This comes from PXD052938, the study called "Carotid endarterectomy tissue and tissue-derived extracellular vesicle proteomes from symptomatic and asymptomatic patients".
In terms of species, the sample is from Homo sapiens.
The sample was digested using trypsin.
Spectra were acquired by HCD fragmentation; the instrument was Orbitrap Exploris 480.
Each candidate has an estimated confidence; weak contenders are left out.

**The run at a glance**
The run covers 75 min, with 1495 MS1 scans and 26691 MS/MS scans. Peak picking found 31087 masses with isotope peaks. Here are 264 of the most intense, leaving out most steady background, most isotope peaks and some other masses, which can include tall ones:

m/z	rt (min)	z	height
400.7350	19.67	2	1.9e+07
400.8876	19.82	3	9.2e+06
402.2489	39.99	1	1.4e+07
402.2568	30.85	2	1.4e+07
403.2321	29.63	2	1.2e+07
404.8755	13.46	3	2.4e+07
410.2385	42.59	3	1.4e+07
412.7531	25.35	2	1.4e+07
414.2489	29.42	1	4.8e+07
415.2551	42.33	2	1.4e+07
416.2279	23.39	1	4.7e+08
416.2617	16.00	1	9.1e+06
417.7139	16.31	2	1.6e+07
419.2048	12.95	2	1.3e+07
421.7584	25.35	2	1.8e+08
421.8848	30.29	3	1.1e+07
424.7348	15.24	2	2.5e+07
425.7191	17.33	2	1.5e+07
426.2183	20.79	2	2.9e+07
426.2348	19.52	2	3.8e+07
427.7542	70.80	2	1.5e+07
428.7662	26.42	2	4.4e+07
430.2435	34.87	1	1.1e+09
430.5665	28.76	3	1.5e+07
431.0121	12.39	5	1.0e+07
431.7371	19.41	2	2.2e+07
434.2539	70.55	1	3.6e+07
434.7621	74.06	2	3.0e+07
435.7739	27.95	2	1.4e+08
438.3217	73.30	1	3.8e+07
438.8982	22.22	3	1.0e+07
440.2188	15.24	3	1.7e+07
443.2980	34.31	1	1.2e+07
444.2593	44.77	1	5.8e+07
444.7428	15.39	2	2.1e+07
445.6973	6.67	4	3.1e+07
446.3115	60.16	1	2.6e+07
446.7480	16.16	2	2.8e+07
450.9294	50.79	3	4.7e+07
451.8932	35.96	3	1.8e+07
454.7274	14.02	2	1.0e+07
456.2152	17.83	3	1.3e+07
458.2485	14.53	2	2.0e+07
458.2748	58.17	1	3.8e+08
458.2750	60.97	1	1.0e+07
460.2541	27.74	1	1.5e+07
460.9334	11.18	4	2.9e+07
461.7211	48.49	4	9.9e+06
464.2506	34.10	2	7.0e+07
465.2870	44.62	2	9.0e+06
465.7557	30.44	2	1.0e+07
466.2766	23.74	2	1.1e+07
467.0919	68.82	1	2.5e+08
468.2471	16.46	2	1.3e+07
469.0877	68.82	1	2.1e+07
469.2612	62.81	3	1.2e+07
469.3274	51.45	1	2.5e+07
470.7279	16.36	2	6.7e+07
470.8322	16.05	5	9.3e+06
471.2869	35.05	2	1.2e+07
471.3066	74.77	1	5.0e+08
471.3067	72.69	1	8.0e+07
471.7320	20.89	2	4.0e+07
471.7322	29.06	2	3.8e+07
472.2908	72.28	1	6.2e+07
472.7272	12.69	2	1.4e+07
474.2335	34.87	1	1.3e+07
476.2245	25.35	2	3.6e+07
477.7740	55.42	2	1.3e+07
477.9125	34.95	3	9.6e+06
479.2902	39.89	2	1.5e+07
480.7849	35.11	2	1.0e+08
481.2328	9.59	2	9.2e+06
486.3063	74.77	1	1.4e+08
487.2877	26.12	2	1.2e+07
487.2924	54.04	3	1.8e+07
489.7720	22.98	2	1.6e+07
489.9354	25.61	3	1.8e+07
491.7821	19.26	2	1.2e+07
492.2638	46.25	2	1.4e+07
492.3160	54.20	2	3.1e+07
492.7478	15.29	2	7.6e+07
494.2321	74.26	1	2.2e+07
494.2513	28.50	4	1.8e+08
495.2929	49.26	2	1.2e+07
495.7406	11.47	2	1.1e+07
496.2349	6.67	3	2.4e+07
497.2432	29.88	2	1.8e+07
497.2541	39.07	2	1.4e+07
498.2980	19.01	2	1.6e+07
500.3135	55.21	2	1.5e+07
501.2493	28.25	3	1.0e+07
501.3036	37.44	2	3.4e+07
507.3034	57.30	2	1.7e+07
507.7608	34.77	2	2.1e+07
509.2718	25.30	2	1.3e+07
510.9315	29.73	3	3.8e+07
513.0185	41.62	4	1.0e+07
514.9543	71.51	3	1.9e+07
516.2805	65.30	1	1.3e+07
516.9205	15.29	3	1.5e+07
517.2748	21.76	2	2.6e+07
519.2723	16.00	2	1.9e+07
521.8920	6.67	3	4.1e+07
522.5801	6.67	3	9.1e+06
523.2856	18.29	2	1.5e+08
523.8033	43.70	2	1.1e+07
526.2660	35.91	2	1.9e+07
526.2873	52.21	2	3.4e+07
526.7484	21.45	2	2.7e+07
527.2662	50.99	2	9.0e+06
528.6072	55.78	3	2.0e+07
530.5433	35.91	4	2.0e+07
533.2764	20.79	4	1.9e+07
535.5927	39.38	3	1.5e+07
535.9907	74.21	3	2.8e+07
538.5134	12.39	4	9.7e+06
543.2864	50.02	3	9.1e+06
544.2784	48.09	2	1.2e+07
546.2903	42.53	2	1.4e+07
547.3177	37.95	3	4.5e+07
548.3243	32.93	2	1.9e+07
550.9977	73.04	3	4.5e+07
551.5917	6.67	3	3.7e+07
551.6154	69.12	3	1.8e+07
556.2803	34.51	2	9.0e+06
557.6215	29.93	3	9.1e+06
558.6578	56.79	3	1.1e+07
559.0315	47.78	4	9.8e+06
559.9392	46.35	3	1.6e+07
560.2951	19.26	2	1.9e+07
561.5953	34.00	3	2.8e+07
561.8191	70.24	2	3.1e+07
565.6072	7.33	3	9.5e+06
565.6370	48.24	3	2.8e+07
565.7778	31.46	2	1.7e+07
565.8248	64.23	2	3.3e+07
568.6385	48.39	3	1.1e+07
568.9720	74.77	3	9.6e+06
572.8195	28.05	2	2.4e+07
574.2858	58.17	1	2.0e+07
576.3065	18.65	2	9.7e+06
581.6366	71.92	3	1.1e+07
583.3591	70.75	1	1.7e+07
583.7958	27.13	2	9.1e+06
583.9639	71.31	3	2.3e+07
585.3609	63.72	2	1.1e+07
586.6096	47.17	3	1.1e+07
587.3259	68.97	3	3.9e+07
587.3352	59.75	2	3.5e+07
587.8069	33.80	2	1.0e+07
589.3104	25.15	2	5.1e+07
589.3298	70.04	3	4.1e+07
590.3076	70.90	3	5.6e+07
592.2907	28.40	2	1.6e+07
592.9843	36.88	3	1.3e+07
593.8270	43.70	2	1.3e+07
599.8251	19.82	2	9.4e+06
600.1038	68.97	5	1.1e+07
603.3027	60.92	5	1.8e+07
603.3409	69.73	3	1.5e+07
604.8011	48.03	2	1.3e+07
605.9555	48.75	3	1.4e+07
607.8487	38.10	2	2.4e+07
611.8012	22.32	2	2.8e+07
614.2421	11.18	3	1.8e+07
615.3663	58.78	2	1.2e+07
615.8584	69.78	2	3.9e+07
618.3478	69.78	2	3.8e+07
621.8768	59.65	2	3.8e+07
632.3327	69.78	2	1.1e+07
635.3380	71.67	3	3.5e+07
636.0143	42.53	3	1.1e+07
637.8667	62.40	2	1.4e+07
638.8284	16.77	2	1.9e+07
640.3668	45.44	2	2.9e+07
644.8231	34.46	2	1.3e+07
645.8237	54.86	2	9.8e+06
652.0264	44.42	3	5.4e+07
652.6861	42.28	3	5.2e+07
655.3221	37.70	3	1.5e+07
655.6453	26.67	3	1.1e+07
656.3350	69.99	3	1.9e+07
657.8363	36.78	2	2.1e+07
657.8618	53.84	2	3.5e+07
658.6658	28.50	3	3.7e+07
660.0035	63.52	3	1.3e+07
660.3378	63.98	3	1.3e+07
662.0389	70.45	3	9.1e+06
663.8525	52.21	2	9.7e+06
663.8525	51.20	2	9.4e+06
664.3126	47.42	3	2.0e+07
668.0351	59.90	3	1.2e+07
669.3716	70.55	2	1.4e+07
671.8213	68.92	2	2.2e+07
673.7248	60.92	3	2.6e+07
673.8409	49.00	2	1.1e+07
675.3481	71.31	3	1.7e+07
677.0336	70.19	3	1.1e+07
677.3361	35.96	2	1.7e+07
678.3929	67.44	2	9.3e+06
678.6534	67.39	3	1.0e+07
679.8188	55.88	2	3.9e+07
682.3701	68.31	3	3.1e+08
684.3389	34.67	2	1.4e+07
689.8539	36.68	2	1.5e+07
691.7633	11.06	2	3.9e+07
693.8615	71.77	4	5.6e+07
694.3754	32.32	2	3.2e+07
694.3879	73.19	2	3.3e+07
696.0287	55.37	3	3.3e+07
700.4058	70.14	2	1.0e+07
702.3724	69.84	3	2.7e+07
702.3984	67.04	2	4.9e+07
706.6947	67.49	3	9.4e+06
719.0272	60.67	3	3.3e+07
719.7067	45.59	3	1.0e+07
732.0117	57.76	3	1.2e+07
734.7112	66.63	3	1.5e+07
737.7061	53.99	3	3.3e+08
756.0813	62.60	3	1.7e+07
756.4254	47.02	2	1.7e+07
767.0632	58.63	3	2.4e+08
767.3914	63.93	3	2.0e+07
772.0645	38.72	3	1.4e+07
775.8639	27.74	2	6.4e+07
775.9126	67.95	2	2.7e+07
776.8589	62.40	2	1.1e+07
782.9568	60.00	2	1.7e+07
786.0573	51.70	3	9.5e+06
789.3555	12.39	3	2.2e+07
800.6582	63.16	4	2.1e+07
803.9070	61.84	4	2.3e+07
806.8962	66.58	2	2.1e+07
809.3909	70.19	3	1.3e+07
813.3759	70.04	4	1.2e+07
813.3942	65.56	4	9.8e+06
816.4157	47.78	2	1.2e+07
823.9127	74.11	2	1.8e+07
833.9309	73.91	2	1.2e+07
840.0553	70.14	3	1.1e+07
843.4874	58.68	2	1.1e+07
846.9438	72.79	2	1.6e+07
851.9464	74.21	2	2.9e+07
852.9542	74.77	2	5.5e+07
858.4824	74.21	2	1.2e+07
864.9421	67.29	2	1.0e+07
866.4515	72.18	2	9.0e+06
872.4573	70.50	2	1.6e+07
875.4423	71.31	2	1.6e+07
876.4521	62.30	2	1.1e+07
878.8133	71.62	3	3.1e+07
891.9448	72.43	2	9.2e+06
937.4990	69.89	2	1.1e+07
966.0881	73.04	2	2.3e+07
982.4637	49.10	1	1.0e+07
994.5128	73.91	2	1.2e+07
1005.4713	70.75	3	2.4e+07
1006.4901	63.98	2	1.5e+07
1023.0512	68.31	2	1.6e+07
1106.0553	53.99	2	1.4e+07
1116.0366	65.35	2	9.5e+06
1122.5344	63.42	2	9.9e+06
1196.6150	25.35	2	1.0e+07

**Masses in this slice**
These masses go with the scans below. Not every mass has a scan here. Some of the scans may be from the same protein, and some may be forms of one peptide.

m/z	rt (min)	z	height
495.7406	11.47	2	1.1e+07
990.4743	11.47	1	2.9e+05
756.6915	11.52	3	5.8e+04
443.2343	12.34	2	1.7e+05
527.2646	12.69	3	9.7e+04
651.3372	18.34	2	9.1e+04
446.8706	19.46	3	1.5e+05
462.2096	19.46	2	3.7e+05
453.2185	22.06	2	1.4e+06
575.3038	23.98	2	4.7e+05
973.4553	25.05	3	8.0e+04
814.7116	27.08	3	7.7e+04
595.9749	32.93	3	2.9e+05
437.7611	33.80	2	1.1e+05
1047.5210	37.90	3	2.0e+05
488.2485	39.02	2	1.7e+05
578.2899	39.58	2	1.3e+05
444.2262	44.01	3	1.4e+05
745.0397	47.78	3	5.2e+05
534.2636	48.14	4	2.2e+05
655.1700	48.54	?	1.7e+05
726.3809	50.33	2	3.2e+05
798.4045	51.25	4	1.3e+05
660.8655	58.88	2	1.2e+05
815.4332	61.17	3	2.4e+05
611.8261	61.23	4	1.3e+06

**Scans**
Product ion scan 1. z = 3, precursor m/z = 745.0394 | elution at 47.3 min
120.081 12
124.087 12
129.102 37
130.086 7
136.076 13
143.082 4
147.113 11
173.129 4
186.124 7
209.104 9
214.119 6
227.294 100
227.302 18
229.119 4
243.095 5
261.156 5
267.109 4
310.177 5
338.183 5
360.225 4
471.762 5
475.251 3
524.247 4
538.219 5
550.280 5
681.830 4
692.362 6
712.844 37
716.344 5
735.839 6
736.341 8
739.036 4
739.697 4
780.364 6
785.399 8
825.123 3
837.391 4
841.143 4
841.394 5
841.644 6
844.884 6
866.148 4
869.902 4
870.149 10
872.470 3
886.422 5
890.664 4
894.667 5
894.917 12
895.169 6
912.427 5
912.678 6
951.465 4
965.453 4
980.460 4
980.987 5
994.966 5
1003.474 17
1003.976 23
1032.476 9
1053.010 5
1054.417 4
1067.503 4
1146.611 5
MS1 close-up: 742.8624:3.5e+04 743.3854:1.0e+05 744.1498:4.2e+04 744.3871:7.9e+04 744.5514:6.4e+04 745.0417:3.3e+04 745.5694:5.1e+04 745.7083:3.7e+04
Match: KVAYSLNGHEFDFIHDVNK [near certain, 99%]
Labelled peaks: {"y1": 147.11, "y2": 261.16, "y3": 360.23, "y4": 475.25, "y7": 872.47, "y15^2": 886.42, "y17^2": 1003.47, "y18^2": 1053.01, "b10^2": 550.28, "y1-18": 129.10, "y1-17": 130.09, "y17-17^2": 994.97, "prec-18^3": 739.04, "Imm-F": 120.08, "Imm-Y": 136.08, "y17^2 isotope": 1003.98}

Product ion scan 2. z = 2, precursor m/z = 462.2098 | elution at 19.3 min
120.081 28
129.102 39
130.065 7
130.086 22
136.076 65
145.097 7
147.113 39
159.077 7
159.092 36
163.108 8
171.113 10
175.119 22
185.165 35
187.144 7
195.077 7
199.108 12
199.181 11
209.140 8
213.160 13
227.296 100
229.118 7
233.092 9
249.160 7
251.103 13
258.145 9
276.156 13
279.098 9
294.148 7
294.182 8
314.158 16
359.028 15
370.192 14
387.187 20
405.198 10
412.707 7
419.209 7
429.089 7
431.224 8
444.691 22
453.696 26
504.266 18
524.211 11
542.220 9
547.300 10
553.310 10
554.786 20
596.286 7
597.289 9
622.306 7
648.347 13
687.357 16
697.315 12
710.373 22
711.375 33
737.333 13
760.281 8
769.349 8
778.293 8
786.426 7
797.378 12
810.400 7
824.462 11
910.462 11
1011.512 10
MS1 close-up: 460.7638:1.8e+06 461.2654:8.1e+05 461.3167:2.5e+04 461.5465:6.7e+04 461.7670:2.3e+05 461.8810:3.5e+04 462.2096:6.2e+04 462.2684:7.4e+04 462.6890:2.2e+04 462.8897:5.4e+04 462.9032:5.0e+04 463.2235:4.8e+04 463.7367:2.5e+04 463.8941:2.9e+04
Match: WDNHSHK [toss-up, 60%]
Labelled peaks: {"y1": 147.11, "y5": 622.31, "y6": 737.33, "y1-18": 129.10, "y1-17": 130.09, "b6-17": 760.28, "prec-17^2": 453.70, "Imm-W": 159.09}

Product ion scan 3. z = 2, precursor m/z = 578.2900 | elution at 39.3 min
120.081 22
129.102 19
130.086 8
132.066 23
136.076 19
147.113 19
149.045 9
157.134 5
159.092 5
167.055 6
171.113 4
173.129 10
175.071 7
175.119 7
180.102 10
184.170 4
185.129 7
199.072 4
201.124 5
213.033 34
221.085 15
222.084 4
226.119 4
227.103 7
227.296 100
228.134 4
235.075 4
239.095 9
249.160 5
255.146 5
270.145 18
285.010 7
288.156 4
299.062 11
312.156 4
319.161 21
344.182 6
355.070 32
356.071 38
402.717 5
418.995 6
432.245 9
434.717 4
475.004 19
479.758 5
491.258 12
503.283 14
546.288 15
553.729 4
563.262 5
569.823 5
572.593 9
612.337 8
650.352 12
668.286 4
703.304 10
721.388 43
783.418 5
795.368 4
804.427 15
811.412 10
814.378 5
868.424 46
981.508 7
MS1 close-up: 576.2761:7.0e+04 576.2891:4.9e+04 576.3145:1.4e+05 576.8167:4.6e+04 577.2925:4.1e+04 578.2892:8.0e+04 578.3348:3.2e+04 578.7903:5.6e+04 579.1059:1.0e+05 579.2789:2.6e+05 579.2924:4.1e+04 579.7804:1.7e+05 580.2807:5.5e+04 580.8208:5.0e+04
Match: SSIM[Oxidation]AFAIGN[Deamidated]K [near certain, 98%]
Labelled peaks: {"y1": 147.11, "y3": 319.16, "y4": 432.25, "y5": 503.28, "y6": 650.35, "y7": 721.39, "y8": 868.42, "y8^2": 434.72, "y9": 981.51, "y9^2": 491.26, "b2": 175.07, "b3": 288.16, "y1-18": 129.10, "y1-17": 130.09, "y8-64": 804.43, "y8-64^2": 402.72, "b3-18": 270.15, "prec-64^2": 546.29, "Imm-F": 120.08}

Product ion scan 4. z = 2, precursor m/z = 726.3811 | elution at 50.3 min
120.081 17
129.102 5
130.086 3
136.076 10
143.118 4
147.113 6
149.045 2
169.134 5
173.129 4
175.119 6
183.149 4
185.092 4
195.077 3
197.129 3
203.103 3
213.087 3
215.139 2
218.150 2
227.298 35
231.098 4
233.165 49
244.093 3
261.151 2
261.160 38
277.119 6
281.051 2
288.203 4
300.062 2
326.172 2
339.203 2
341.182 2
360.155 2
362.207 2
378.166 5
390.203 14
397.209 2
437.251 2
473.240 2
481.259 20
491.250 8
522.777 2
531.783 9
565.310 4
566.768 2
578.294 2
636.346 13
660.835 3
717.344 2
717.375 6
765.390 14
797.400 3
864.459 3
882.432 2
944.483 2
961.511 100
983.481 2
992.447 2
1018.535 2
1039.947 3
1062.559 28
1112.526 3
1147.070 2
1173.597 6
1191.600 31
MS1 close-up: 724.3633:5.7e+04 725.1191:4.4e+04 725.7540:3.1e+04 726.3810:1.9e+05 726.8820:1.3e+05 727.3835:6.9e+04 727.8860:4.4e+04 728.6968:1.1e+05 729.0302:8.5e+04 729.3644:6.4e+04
Match: LFETPVEAQYVR [near certain, 99%]
Labelled peaks: {"y1": 175.12, "y3": 437.25, "y4": 565.31, "y5": 636.35, "y6": 765.39, "y7": 864.46, "y8": 961.51, "y8^2": 481.26, "y9": 1062.56, "y9^2": 531.78, "y10": 1191.60, "b2": 261.16, "b3": 390.20, "b4": 491.25, "y8-17": 944.48, "y9-18^2": 522.78, "y10-18": 1173.60, "y11-18^2": 660.84, "b4-18": 473.24, "a2": 233.17, "a3": 362.21, "prec-18^2": 717.38, "internal PV-28": 169.13, "internal PV": 197.13, "internal ET-28": 203.10, "internal ET-18": 213.09, "internal ET": 231.10, "internal FE": 277.12, "internal PVE": 326.17, "internal FET-18": 360.16, "internal FET": 378.17, "internal PVEA": 397.21, "Imm-F": 120.08, "Imm-Y": 136.08}

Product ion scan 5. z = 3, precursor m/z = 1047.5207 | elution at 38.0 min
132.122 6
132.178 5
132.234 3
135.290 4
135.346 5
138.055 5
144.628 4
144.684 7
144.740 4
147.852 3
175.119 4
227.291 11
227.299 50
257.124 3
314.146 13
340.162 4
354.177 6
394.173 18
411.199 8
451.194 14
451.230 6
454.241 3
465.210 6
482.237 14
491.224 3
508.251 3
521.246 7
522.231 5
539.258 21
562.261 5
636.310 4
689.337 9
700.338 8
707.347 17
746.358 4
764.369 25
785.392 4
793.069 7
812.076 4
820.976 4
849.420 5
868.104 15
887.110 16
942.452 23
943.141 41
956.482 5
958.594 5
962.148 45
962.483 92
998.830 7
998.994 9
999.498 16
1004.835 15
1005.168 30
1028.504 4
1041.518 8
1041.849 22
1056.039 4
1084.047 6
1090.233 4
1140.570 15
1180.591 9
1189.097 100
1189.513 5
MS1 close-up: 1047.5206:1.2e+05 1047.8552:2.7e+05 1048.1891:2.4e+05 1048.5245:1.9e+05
Match: GAQGPAGPAGPP[Oxidation]GLIGEQGISGPRGSGGAAGAP[Oxidation]GER [long shot, 35%]
Labelled peaks: {"y1": 175.12, "y16^2": 700.34, "y18^2": 785.39, "y19^2": 849.42, "y21^2": 942.45, "y22^2": 998.99, "y24^2": 1084.05, "y25^2": 1140.57, "y26^2": 1189.10, "y33^3": 962.15, "y34^3": 1004.84, "b3": 257.12, "b4": 314.15, "b5": 411.20, "b6": 482.24, "b7": 539.26, "b8": 636.31, "b9": 707.35, "b10": 764.37, "y26-17^2": 1180.59, "b5-17": 394.17, "b6-17": 465.21, "b7-18": 521.25, "b7-17": 522.23, "b9-18": 689.34, "b10-18": 746.36, "a6": 454.24, "prec-18^3": 1041.52, "prec-17^3": 1041.85, "internal AQGP": 354.18, "internal PAGPAG": 451.23, "y33^3 isotope": 962.48, "y22^2 isotope": 999.50, "y34^3 isotope": 1005.17}

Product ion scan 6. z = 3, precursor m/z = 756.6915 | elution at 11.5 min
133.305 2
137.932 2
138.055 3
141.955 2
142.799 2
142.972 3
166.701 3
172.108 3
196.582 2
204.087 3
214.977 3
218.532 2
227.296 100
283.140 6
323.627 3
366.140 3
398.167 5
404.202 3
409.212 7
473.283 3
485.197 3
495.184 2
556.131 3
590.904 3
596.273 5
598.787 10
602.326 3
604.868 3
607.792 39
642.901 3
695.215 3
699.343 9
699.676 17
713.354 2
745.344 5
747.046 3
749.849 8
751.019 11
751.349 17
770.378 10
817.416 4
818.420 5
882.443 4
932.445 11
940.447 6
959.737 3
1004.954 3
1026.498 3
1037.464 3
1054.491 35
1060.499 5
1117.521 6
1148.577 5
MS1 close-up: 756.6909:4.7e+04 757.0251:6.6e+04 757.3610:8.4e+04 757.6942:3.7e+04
Match: GDVGIRGDP[Oxidation]GNPGQDSQERGP[Oxidation]K [toss-up, 40%]
Labelled peaks: {"y4": 473.28, "y5": 602.33, "y7": 817.42, "y7^2": 409.21, "y8": 932.45, "y9": 1060.50, "y10": 1117.52, "y11^2": 607.79, "y14^2": 749.85, "y20^3": 699.34, "b8": 770.38, "b10": 940.45, "b11": 1054.49, "b20^2": 1004.95, "y6-17": 713.35, "y11-18^2": 598.79, "b11-17": 1037.46, "b13-17^2": 596.27, "a11": 1026.50, "prec-17^3": 751.02, "internal PGQ": 283.14, "internal PGQD": 398.17, "internal PGQDS": 485.20, "y20^3 isotope": 699.68, "prec-17^3 isotope": 751.35}

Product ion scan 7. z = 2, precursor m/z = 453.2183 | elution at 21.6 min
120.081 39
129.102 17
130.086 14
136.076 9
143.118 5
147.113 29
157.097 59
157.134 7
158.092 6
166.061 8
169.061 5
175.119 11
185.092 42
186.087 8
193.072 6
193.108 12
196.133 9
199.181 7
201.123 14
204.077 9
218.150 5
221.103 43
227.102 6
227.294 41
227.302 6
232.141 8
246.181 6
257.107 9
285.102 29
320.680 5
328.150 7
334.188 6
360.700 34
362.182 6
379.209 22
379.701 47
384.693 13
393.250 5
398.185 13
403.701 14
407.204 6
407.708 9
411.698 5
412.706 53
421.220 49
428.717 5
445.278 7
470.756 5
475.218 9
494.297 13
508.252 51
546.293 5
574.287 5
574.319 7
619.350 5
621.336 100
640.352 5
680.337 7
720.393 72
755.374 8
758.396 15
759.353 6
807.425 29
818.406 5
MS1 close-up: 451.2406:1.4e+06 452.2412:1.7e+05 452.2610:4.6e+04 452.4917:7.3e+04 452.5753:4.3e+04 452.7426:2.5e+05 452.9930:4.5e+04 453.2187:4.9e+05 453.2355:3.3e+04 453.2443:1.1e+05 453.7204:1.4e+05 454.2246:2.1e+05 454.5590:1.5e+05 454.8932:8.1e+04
Match: M[Oxidation]HLEFGR [near certain, 99%]
Labelled peaks: {"y1": 175.12, "y2": 232.14, "y3": 379.21, "y4": 508.25, "y5": 621.34, "y6": 758.40, "y6^2": 379.70, "b2": 285.10, "b3": 398.19, "y1-17": 158.09, "y3-17": 362.18, "b2-64": 221.10, "b3-64": 334.19, "a2": 257.11, "prec-64^2": 421.22, "Imm-F": 120.08}

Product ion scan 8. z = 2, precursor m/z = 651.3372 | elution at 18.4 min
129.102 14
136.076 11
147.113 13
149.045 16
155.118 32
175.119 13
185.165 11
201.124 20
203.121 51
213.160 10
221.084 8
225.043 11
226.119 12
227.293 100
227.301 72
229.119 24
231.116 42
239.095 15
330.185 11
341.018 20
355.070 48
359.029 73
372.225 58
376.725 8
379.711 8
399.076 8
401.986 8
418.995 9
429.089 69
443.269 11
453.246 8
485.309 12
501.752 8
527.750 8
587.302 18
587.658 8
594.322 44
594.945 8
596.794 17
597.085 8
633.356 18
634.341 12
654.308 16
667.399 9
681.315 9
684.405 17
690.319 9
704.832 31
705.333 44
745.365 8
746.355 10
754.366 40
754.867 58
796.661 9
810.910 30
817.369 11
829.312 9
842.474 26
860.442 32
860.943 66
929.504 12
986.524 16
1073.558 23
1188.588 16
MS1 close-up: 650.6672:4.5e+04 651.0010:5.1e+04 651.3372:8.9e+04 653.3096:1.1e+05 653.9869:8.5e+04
Match: IDSGSSAAQLPQK [near certain, 99%]
Labelled peaks: {"y1": 147.11, "y3": 372.23, "y4": 485.31, "y6": 684.41, "y8": 842.47, "y9": 929.50, "y10": 986.52, "y11": 1073.56, "y12": 1188.59, "b2": 229.12, "b9": 817.37, "y1-18": 129.10, "a2": 201.12}

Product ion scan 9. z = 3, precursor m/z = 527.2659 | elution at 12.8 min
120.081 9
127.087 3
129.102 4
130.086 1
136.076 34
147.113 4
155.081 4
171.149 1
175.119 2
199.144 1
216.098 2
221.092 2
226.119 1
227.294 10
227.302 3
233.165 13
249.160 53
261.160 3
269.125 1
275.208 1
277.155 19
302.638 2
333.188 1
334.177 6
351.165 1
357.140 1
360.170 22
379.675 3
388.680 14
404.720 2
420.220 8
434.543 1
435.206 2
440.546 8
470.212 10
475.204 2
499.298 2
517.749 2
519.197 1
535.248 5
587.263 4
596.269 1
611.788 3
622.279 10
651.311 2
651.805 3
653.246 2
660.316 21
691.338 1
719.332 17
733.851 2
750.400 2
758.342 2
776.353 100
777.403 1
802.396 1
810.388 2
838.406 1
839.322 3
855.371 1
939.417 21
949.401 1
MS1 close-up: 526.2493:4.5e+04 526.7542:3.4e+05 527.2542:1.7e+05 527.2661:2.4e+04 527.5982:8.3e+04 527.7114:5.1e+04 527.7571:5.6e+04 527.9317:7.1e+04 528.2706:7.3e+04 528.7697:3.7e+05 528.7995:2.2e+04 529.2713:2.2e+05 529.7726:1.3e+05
Match: IFPGNWDNHSHKK [very likely, 90%]
Labelled peaks: {"y1": 147.11, "y2": 275.21, "y4": 499.30, "y6": 750.40, "y10^2": 611.79, "y11^2": 660.32, "y11^3": 440.55, "y12^2": 733.85, "b2": 261.16, "y1-18": 129.10, "y1-17": 130.09, "y11-18^2": 651.31, "y11-17^2": 651.81, "a2": 233.17, "Imm-F": 120.08}
Looks chimeric with: IYGPSDSASR, 2+, precursor 526.75. Ions: y1 175.12, b2 277.16, y3 333.19, b3 334.18, y4 420.22, y5 535.25, y6 622.28, y7 719.33, y8 776.35, y9 939.42

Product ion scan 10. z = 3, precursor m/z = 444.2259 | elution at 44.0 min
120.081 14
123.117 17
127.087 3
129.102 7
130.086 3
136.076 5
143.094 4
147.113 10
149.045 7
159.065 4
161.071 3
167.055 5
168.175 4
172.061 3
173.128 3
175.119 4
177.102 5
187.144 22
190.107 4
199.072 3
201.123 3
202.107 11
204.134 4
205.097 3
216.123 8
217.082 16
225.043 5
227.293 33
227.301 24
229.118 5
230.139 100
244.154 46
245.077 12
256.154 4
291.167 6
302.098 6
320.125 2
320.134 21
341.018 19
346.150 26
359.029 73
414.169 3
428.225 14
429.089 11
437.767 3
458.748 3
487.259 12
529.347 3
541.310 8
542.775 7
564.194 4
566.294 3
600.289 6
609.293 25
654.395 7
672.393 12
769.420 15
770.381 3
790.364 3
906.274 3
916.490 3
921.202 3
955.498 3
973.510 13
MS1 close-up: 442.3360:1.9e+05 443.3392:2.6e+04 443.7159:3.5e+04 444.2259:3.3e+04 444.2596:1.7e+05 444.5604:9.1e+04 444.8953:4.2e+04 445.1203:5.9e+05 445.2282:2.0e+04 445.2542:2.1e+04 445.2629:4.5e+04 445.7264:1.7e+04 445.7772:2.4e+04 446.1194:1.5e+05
Match: IN[Deamidated]EGFDLLHSGK [near certain, 99%]
Labelled peaks: {"y1": 147.11, "y2": 204.13, "y3": 291.17, "y4": 428.23, "y5": 541.31, "y6": 654.40, "y7": 769.42, "y8": 916.49, "y8^2": 458.75, "y9": 973.51, "y9^2": 487.26, "y11^2": 609.29, "b2": 229.12, "b7": 790.36, "y1-18": 129.10, "y1-17": 130.09, "y9-18": 955.50, "y10-18^2": 542.78, "y11-18^2": 600.29, "a2": 201.12, "internal N[Deamidated]EG": 302.10, "internal GFD": 320.13, "Imm-F": 120.08}

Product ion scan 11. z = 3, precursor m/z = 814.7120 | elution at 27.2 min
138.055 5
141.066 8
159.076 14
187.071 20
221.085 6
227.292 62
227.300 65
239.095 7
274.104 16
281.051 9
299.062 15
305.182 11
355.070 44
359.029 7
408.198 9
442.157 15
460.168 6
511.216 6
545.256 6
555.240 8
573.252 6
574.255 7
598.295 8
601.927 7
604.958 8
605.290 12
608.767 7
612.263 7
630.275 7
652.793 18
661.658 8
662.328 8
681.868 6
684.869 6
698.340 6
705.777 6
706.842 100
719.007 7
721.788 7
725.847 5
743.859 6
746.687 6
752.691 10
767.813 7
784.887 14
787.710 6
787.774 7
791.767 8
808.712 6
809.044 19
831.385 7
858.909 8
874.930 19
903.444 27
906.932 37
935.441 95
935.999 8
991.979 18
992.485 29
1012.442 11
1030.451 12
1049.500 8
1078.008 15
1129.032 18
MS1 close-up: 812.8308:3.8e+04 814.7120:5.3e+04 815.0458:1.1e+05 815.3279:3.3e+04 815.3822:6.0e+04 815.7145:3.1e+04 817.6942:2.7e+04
Match: GETGDLGPM[Oxidation]GVPGRDGVP[Oxidation]GGP[Oxidation]GETGK [long shot, 15%] / GETGDLGP[Oxidation]MGVPGRDGVP[Oxidation]GGP[Oxidation]GETGK [long shot, 5%] / GETGDLGPM[Oxidation]GVP[Oxidation]GRDGVP[Oxidation]GGPGETGK [long shot, 5%] / GETGDLGPM[Oxidation]GVP[Oxidation]GRDGVPGGP[Oxidation]GETGK [long shot, 5%]
Too few site-determining ions to place the modification firmly.
Labelled peaks, assuming the first: {"y3": 305.18, "y9": 831.39, "y15^2": 706.84, "y17^2": 784.89, "y19^2": 906.93, "y20^2": 935.44, "y21^2": 991.98, "y22^2": 1049.50, "y23^2": 1078.01, "y23^3": 719.01, "y24^3": 752.69, "b2": 187.07, "b5": 460.17, "b6": 573.25, "b7": 630.28, "b11": 1030.45, "y19-64^2": 874.93, "y20-64^2": 903.44, "b5-18": 442.16, "b6-18": 555.24, "b7-18": 612.26, "b11-18": 1012.44, "a2": 159.08, "a6": 545.26, "prec-18^3": 808.71, "prec-17^3": 809.04, "internal TGD": 274.10, "y21^2 isotope": 992.49}

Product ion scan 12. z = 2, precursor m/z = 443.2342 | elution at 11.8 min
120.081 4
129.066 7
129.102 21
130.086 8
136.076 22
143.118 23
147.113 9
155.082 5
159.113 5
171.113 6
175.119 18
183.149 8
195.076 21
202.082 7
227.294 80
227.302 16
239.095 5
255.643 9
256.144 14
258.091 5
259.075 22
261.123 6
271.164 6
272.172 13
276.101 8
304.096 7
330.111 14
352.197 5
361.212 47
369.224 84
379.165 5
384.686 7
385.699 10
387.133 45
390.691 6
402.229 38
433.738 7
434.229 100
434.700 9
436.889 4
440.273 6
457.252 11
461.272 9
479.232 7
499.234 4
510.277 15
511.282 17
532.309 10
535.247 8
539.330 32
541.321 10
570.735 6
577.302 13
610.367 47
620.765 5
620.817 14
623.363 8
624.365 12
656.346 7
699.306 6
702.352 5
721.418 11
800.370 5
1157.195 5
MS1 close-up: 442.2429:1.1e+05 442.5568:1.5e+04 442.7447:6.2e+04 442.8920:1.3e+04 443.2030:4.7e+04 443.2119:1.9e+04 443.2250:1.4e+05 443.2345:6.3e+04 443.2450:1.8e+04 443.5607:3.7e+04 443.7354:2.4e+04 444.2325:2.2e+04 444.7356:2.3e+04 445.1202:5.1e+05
Match: QM[Oxidation]AGLPPR [near certain, 99%]
Labelled peaks: {"y1": 175.12, "y2": 272.17, "y3": 369.22, "y5": 539.33, "y6": 610.37, "b2": 276.10, "y3-17": 352.20, "b2-18": 258.09, "b2-17": 259.08, "b3-17": 330.11, "b4-17": 387.13, "b5-18": 499.23, "prec-18^2": 434.23}

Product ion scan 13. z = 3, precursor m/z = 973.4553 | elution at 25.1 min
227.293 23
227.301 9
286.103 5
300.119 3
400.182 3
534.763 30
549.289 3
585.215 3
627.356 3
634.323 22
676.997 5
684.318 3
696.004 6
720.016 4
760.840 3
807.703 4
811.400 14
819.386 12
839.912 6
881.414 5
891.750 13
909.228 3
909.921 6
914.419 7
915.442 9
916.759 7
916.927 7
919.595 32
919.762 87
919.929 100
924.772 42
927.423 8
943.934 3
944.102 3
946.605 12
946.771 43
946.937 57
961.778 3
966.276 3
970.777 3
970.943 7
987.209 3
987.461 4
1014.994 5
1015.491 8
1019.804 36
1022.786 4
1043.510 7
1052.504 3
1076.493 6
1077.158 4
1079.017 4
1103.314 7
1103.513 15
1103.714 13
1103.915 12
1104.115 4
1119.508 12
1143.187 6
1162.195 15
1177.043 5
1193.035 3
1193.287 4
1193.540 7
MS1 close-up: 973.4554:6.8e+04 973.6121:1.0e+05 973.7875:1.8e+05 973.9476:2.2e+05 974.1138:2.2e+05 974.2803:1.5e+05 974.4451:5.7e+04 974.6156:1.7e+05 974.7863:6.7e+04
Match: GPTGSP[Oxidation]GTSGPP[Oxidation]GSAGPP[Oxidation]GSP[Oxidation]GPQGSTGPQGIR [long shot, 35%]
Labelled peaks: {"y6": 627.36, "y11^2": 549.29, "y13^2": 634.32, "y17^2": 811.40, "y18^2": 839.91, "y23^2": 1052.50, "b5": 400.18, "y23-18^2": 1043.51}

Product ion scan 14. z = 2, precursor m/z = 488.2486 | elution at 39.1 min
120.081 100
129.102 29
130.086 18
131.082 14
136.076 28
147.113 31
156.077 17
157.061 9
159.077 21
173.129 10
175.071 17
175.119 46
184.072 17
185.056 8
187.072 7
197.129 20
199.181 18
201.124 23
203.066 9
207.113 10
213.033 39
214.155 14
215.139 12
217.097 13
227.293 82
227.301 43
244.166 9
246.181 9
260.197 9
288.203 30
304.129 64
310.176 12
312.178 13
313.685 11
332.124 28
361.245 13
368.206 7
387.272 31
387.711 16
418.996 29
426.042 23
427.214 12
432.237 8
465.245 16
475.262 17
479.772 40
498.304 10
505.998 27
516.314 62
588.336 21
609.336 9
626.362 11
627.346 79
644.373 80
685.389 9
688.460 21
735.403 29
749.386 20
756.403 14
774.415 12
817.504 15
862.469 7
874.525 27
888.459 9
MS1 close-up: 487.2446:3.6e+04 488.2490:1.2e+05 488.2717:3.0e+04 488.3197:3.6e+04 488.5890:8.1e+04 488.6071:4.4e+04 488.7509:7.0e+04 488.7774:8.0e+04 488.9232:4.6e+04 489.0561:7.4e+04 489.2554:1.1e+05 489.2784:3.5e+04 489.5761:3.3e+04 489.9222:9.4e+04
Match: DS[Dehydrated]FQEVLR [toss-up, 45%] / D[Dehydrated]SFQEVLR [long shot, 25%]
Too few site-determining ions to place the modification firmly.
Labelled peaks, assuming the first: {"y1": 175.12, "y2": 288.20, "y3": 387.27, "y4": 516.31, "y5": 644.37, "b2": 185.06, "b3": 332.12, "y4-18": 498.30, "y5-18": 626.36, "y5-17": 627.35, "y5-18^2": 313.69, "y6-17": 774.42, "y6-17^2": 387.71, "a2": 157.06, "a3": 304.13, "Imm-F": 120.08}

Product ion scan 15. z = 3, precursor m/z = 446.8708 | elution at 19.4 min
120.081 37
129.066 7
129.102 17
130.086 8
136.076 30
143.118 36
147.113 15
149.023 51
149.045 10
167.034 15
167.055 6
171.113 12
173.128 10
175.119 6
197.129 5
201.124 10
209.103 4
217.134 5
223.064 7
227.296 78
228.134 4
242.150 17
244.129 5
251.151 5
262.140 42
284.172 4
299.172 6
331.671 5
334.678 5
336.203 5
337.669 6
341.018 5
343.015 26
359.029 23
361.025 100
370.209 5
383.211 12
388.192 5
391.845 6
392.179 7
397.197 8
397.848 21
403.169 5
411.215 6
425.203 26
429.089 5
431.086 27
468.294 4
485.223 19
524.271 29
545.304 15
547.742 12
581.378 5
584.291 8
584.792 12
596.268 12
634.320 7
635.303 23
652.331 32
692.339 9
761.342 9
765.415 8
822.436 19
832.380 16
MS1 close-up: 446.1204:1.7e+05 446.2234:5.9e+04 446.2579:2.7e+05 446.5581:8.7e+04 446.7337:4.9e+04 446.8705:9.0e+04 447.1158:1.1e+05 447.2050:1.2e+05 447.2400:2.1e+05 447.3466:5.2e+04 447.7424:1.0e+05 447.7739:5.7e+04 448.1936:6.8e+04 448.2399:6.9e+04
Match: FPGNWDNHSHK [likely, 75%]
Labelled peaks: {"y1": 147.11, "y2": 284.17, "y9^2": 547.74, "y10^2": 596.27, "y10^3": 397.85, "y1-18": 129.10, "y1-17": 130.09, "a2": 217.13, "Imm-F": 120.08}

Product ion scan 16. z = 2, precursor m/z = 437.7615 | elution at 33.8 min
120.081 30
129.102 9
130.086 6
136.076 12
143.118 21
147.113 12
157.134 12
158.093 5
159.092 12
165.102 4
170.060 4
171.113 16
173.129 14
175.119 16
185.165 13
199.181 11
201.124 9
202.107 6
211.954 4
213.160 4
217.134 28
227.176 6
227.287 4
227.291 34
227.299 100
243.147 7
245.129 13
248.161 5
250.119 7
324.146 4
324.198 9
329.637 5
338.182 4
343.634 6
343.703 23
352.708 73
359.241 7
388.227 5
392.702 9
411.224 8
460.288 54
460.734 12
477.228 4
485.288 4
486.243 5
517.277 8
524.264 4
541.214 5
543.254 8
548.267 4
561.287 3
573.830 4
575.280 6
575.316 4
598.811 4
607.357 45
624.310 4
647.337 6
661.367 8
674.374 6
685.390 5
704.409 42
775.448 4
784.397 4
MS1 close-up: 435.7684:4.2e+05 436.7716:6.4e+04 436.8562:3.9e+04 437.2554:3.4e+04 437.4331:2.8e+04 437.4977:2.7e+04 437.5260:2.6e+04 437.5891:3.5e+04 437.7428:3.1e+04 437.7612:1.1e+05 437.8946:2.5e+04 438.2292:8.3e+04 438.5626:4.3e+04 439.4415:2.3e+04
Match: VAPFTIAR [near certain, 99%]
Labelled peaks: {"y1": 175.12, "y3": 359.24, "y4": 460.29, "y5": 607.36, "y6": 704.41, "y6^2": 352.71, "y7": 775.45, "y7^2": 388.23, "b2": 171.11, "y1-17": 158.09, "y6-18^2": 343.70, "a2": 143.12, "internal PF-28": 217.13, "internal PF": 245.13, "Imm-F": 120.08}

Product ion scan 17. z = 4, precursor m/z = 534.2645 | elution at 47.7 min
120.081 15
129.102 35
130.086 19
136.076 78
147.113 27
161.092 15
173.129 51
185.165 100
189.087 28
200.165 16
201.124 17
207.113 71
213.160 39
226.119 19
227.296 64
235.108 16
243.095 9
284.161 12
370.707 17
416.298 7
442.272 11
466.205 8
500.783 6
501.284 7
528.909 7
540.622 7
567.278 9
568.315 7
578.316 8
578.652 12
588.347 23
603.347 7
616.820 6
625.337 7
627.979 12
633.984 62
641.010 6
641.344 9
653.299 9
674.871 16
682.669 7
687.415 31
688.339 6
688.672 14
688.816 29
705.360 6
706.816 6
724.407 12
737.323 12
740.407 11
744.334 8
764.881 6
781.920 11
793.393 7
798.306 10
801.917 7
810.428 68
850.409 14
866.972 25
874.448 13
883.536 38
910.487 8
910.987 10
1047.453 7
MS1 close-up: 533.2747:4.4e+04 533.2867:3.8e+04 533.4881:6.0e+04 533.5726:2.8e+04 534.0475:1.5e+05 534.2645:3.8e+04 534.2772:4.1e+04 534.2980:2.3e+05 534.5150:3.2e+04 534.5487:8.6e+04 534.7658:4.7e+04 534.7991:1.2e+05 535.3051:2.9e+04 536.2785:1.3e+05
Match: AYSLNGHEFDFIHDVNKK [near certain, 99%]
Labelled peaks: {"y1": 147.11, "y5": 603.35, "y6": 740.41, "y6^2": 370.71, "y8^2": 500.78, "y12^2": 764.88, "y13^2": 793.39, "y14^2": 850.41, "y14^3": 567.28, "y16^3": 633.98, "y17^3": 688.34, "b2": 235.11, "y1-18": 129.10, "y1-17": 130.09, "b12-18^2": 688.82, "a2": 207.11, "internal HDVN": 466.21, "Imm-F": 120.08, "Imm-Y": 136.08, "y8^2 isotope": 501.28, "y17^3 isotope": 688.67}

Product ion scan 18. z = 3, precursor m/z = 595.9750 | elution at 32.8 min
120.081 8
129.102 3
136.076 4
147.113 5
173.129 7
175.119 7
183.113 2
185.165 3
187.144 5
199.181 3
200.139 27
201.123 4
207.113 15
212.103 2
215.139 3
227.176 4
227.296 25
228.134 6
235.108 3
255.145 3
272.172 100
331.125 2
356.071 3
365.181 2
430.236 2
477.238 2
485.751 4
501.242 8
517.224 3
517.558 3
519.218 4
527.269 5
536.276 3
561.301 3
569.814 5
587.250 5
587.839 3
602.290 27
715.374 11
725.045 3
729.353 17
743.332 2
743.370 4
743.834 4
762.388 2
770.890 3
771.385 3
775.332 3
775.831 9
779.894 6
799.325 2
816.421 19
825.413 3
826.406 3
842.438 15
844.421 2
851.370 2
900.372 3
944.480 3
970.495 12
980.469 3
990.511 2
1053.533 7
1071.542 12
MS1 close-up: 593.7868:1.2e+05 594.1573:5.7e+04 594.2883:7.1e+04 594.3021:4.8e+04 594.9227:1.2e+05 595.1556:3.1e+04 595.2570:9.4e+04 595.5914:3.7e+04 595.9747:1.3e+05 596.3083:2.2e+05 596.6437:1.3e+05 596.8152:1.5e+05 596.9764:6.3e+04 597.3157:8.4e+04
Match: NIDRTELQTITNDPR [near certain, 99%]
Labelled peaks: {"y1": 175.12, "y2": 272.17, "y4": 501.24, "y5": 602.29, "y6": 715.37, "y7": 816.42, "y8": 944.48, "y13^2": 779.89, "b2": 228.13, "b6": 729.35, "b6^2": 365.18, "b7": 842.44, "b8": 970.50, "b8^2": 485.75, "b9": 1071.54, "b9^2": 536.28, "y2-17": 255.15, "y13-18^2": 770.89, "y13-17^2": 771.39, "b7-17": 825.41, "b8-17^2": 477.24, "b9-18": 1053.53, "b9-18^2": 527.27, "a2": 200.14, "internal TI-28": 187.14, "internal TI": 215.14, "internal TND": 331.13}

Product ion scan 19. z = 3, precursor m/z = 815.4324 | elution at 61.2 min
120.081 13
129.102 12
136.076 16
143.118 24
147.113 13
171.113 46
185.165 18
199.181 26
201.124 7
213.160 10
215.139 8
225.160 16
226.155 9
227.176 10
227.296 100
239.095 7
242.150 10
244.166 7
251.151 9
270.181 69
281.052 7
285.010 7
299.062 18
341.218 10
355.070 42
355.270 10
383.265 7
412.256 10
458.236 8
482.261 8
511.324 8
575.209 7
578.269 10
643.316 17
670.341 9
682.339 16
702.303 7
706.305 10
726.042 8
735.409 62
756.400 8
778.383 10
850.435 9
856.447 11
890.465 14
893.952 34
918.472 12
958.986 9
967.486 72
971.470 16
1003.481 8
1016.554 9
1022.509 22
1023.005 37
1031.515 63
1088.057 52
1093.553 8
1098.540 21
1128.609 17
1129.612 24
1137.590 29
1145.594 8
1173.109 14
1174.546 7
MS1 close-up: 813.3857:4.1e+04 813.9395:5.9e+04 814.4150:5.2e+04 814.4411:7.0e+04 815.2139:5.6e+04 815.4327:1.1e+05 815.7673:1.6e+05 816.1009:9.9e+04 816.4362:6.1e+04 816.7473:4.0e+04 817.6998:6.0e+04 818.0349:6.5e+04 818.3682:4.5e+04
Match: VAVIQFSDDPKVEFLLNAHSSK [near certain, 99%]
Labelled peaks: {"y1": 147.11, "y4": 458.24, "y6": 643.32, "y7": 756.40, "y9": 1016.55, "y10": 1145.59, "y13^2": 735.41, "y15^2": 850.44, "y16^2": 893.95, "y17^2": 967.49, "y18^2": 1031.52, "y19^2": 1088.06, "y20^2": 1137.59, "y21^2": 1173.11, "b2": 171.11, "b3": 270.18, "b4": 383.27, "b5": 511.32, "y1-18": 129.10, "y18-18^2": 1022.51, "y18-17^2": 1023.01, "a2": 143.12, "a4": 355.27, "internal VI-28": 185.17, "internal LL-28": 199.18, "internal VI": 213.16, "internal PK": 226.16, "internal LL": 227.18, "internal IQ": 242.15, "internal VIQ": 341.22, "internal AVIQ": 412.26, "Imm-F": 120.08}

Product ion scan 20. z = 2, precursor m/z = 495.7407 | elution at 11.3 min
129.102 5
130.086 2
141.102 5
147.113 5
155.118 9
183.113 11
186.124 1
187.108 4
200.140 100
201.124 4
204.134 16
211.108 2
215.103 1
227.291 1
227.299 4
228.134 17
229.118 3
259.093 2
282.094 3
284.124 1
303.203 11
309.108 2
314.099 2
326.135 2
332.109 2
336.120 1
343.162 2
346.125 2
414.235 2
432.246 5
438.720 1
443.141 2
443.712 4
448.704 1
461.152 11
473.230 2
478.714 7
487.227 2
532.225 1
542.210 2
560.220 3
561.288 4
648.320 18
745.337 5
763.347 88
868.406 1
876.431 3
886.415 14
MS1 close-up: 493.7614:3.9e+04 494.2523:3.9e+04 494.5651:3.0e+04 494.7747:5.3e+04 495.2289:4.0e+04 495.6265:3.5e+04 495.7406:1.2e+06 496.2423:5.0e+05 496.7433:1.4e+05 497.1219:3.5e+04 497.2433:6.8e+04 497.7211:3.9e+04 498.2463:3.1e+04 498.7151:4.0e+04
Match: NIDSEEVGK [near certain, 99%]
Labelled peaks: {"y1": 147.11, "y2": 204.13, "y3": 303.20, "y4": 432.25, "y5": 561.29, "y6": 648.32, "y7": 763.35, "y8": 876.43, "y8^2": 438.72, "b2": 228.13, "b3": 343.16, "y1-18": 129.10, "y1-17": 130.09, "y2-18": 186.12, "y2-17": 187.11, "y4-18": 414.24, "y7-18": 745.34, "b2-17": 211.11, "b3-17": 326.14, "b5-17": 542.21, "a2": 200.14, "prec-17^2": 487.23, "internal ID-28": 201.12, "internal ID": 229.12, "internal EE": 259.09, "internal DSE-18": 314.10, "internal DSE": 332.11, "internal SEE": 346.13, "internal DSEE": 461.15}

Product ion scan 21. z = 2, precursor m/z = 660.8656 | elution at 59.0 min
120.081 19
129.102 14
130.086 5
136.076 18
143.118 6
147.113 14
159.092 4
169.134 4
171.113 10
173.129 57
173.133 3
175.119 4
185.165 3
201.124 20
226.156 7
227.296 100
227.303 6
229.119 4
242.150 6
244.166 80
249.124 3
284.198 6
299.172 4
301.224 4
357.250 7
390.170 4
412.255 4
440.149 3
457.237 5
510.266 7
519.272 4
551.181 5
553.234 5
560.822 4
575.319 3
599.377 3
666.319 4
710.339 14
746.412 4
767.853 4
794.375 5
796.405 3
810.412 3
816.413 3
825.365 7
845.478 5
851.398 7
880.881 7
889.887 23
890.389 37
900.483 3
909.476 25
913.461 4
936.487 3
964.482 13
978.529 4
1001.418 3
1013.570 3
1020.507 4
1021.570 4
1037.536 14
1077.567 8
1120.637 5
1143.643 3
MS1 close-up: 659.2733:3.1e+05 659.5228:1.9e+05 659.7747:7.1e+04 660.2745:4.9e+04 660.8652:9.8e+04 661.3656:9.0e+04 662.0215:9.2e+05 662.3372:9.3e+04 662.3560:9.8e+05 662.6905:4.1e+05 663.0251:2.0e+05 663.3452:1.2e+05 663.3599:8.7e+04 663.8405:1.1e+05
Match: LGLQYM[Oxidation]ELIPK [near certain, 99%]
Labelled peaks: {"y1": 147.11, "y2": 244.17, "y3": 357.25, "y5": 599.38, "y6": 746.41, "y7": 909.48, "y8": 1037.54, "y8^2": 519.27, "b2": 171.11, "b3": 284.20, "b4": 412.26, "b5": 575.32, "b7": 851.40, "b8": 964.48, "b9": 1077.57, "y1-18": 129.10, "y1-17": 130.09, "y2-18": 226.16, "y7-64": 845.48, "y8-17": 1020.51, "y8-18^2": 510.27, "y10-64": 1143.64, "b8-64": 900.48, "b9-64": 1013.57, "a2": 143.12, "a8": 936.49, "internal GLQ": 299.17, "internal M[Oxidation]EL": 390.17, "internal YM[Oxidation]E": 440.15, "internal YM[Oxidation]EL": 553.23, "Imm-Y": 136.08}

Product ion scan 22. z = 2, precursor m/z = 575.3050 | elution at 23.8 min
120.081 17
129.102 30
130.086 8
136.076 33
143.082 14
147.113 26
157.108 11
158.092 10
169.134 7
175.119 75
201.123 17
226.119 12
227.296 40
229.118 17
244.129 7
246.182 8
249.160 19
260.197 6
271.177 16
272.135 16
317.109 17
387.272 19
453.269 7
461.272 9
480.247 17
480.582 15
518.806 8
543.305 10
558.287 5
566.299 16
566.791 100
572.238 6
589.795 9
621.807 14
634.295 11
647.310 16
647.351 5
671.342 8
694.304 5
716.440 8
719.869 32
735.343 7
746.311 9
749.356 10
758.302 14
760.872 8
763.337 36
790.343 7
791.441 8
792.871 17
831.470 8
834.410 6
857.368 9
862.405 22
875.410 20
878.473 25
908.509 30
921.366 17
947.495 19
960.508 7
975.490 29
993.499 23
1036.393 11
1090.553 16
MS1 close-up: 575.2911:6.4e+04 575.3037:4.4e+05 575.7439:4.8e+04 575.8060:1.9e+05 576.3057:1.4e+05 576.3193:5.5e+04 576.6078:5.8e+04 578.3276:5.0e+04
Match: RDSFQEVLR [near certain, 99%]
Labelled peaks: {"y1": 175.12, "y3": 387.27, "y6": 791.44, "y7": 878.47, "y8": 993.50, "b2": 272.14, "b5": 634.30, "b6": 763.34, "b7": 862.41, "b8": 975.49, "y1-18": 157.11, "y1-17": 158.09, "y2-17": 271.18, "b6-17": 746.31, "a6": 735.34, "a7": 834.41, "a8": 947.50, "prec-18^2": 566.30, "prec-17^2": 566.79, "Imm-F": 120.08}

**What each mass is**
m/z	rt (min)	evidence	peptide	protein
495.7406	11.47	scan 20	NIDSEEVGK	COL6A3
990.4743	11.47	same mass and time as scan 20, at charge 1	NIDSEEVGK	COL6A3
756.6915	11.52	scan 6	GDVGIRGDP[Oxidation]GNPGQDSQERGP[Oxidation]K (only a guess)	COL6A3, if the peptide is right
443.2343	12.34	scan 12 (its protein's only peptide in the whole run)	QM[Oxidation]AGLPPR	MFAP5 (rests on one peptide)
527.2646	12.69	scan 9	IFPGNWDNHSHKK	MFGE8
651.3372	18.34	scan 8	IDSGSSAAQLPQK	SDC3
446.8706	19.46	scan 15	FPGNWDNHSHK (uncertain)	MFGE8, if the peptide is right
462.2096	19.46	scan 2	WDNHSHK (uncertain)	MFGE8, if the peptide is right
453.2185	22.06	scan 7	M[Oxidation]HLEFGR	COL6A3
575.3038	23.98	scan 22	RDSFQEVLR	COL6A3
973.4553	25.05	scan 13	GPTGSP[Oxidation]GTSGPP[Oxidation]GSAGPP[Oxidation]GSP[Oxidation]GPQGSTGPQGIR (only a guess)	COL5A2, if the peptide is right
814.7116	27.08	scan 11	GETGDLGPM[Oxidation]GVPGRDGVP[Oxidation]GGP[Oxidation]GETGK (only a guess)	COL6A3, if the peptide is right
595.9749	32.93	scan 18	NIDRTELQTITNDPR	COL6A3
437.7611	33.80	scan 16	VAPFTIAR	COL6A3
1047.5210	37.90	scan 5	GAQGPAGPAGPP[Oxidation]GLIGEQGISGPRGSGGAAGAP[Oxidation]GER (only a guess)	COL6A3, if the peptide is right
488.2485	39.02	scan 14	DS[Dehydrated]FQEVLR (only a guess)	COL6A3, if the peptide is right
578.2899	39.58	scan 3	SSIM[Oxidation]AFAIGN[Deamidated]K	COL6A3
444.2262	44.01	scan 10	IN[Deamidated]EGFDLLHSGK	ADH1B (or a close relative)
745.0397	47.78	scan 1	KVAYSLNGHEFDFIHDVNK	MFGE8
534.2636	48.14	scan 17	AYSLNGHEFDFIHDVNKK	MFGE8
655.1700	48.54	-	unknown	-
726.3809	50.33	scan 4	LFETPVEAQYVR	MFGE8
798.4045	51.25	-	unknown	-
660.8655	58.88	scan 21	LGLQYM[Oxidation]ELIPK	LMCD1
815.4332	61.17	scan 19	VAVIQFSDDPKVEFLLNAHSSK	COL6A3
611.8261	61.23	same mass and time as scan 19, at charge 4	VAVIQFSDDPKVEFLLNAHSSK	COL6A3

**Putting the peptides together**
- Scans 1, 4, 9 and 17: 4 peptides of Lactadherin (MFGE8, Q08431). These scans cover residues 159-178, 195-206 and 343-355 of its 387 residues. Scans 2 and 15 may belong here too.
- Scans 3, 7, 16, 18, 19, 20 and 22: 7 peptides of Collagen alpha-3(VI) chain (COL6A3, P12111). These scans cover residues 575-585, 1271-1292, 1364-1371, 1577-1591, 1652-1660, 1780-1788 and 1992-1998 of its 3177 residues. Scans 5, 6, 11 and 14 may belong here too.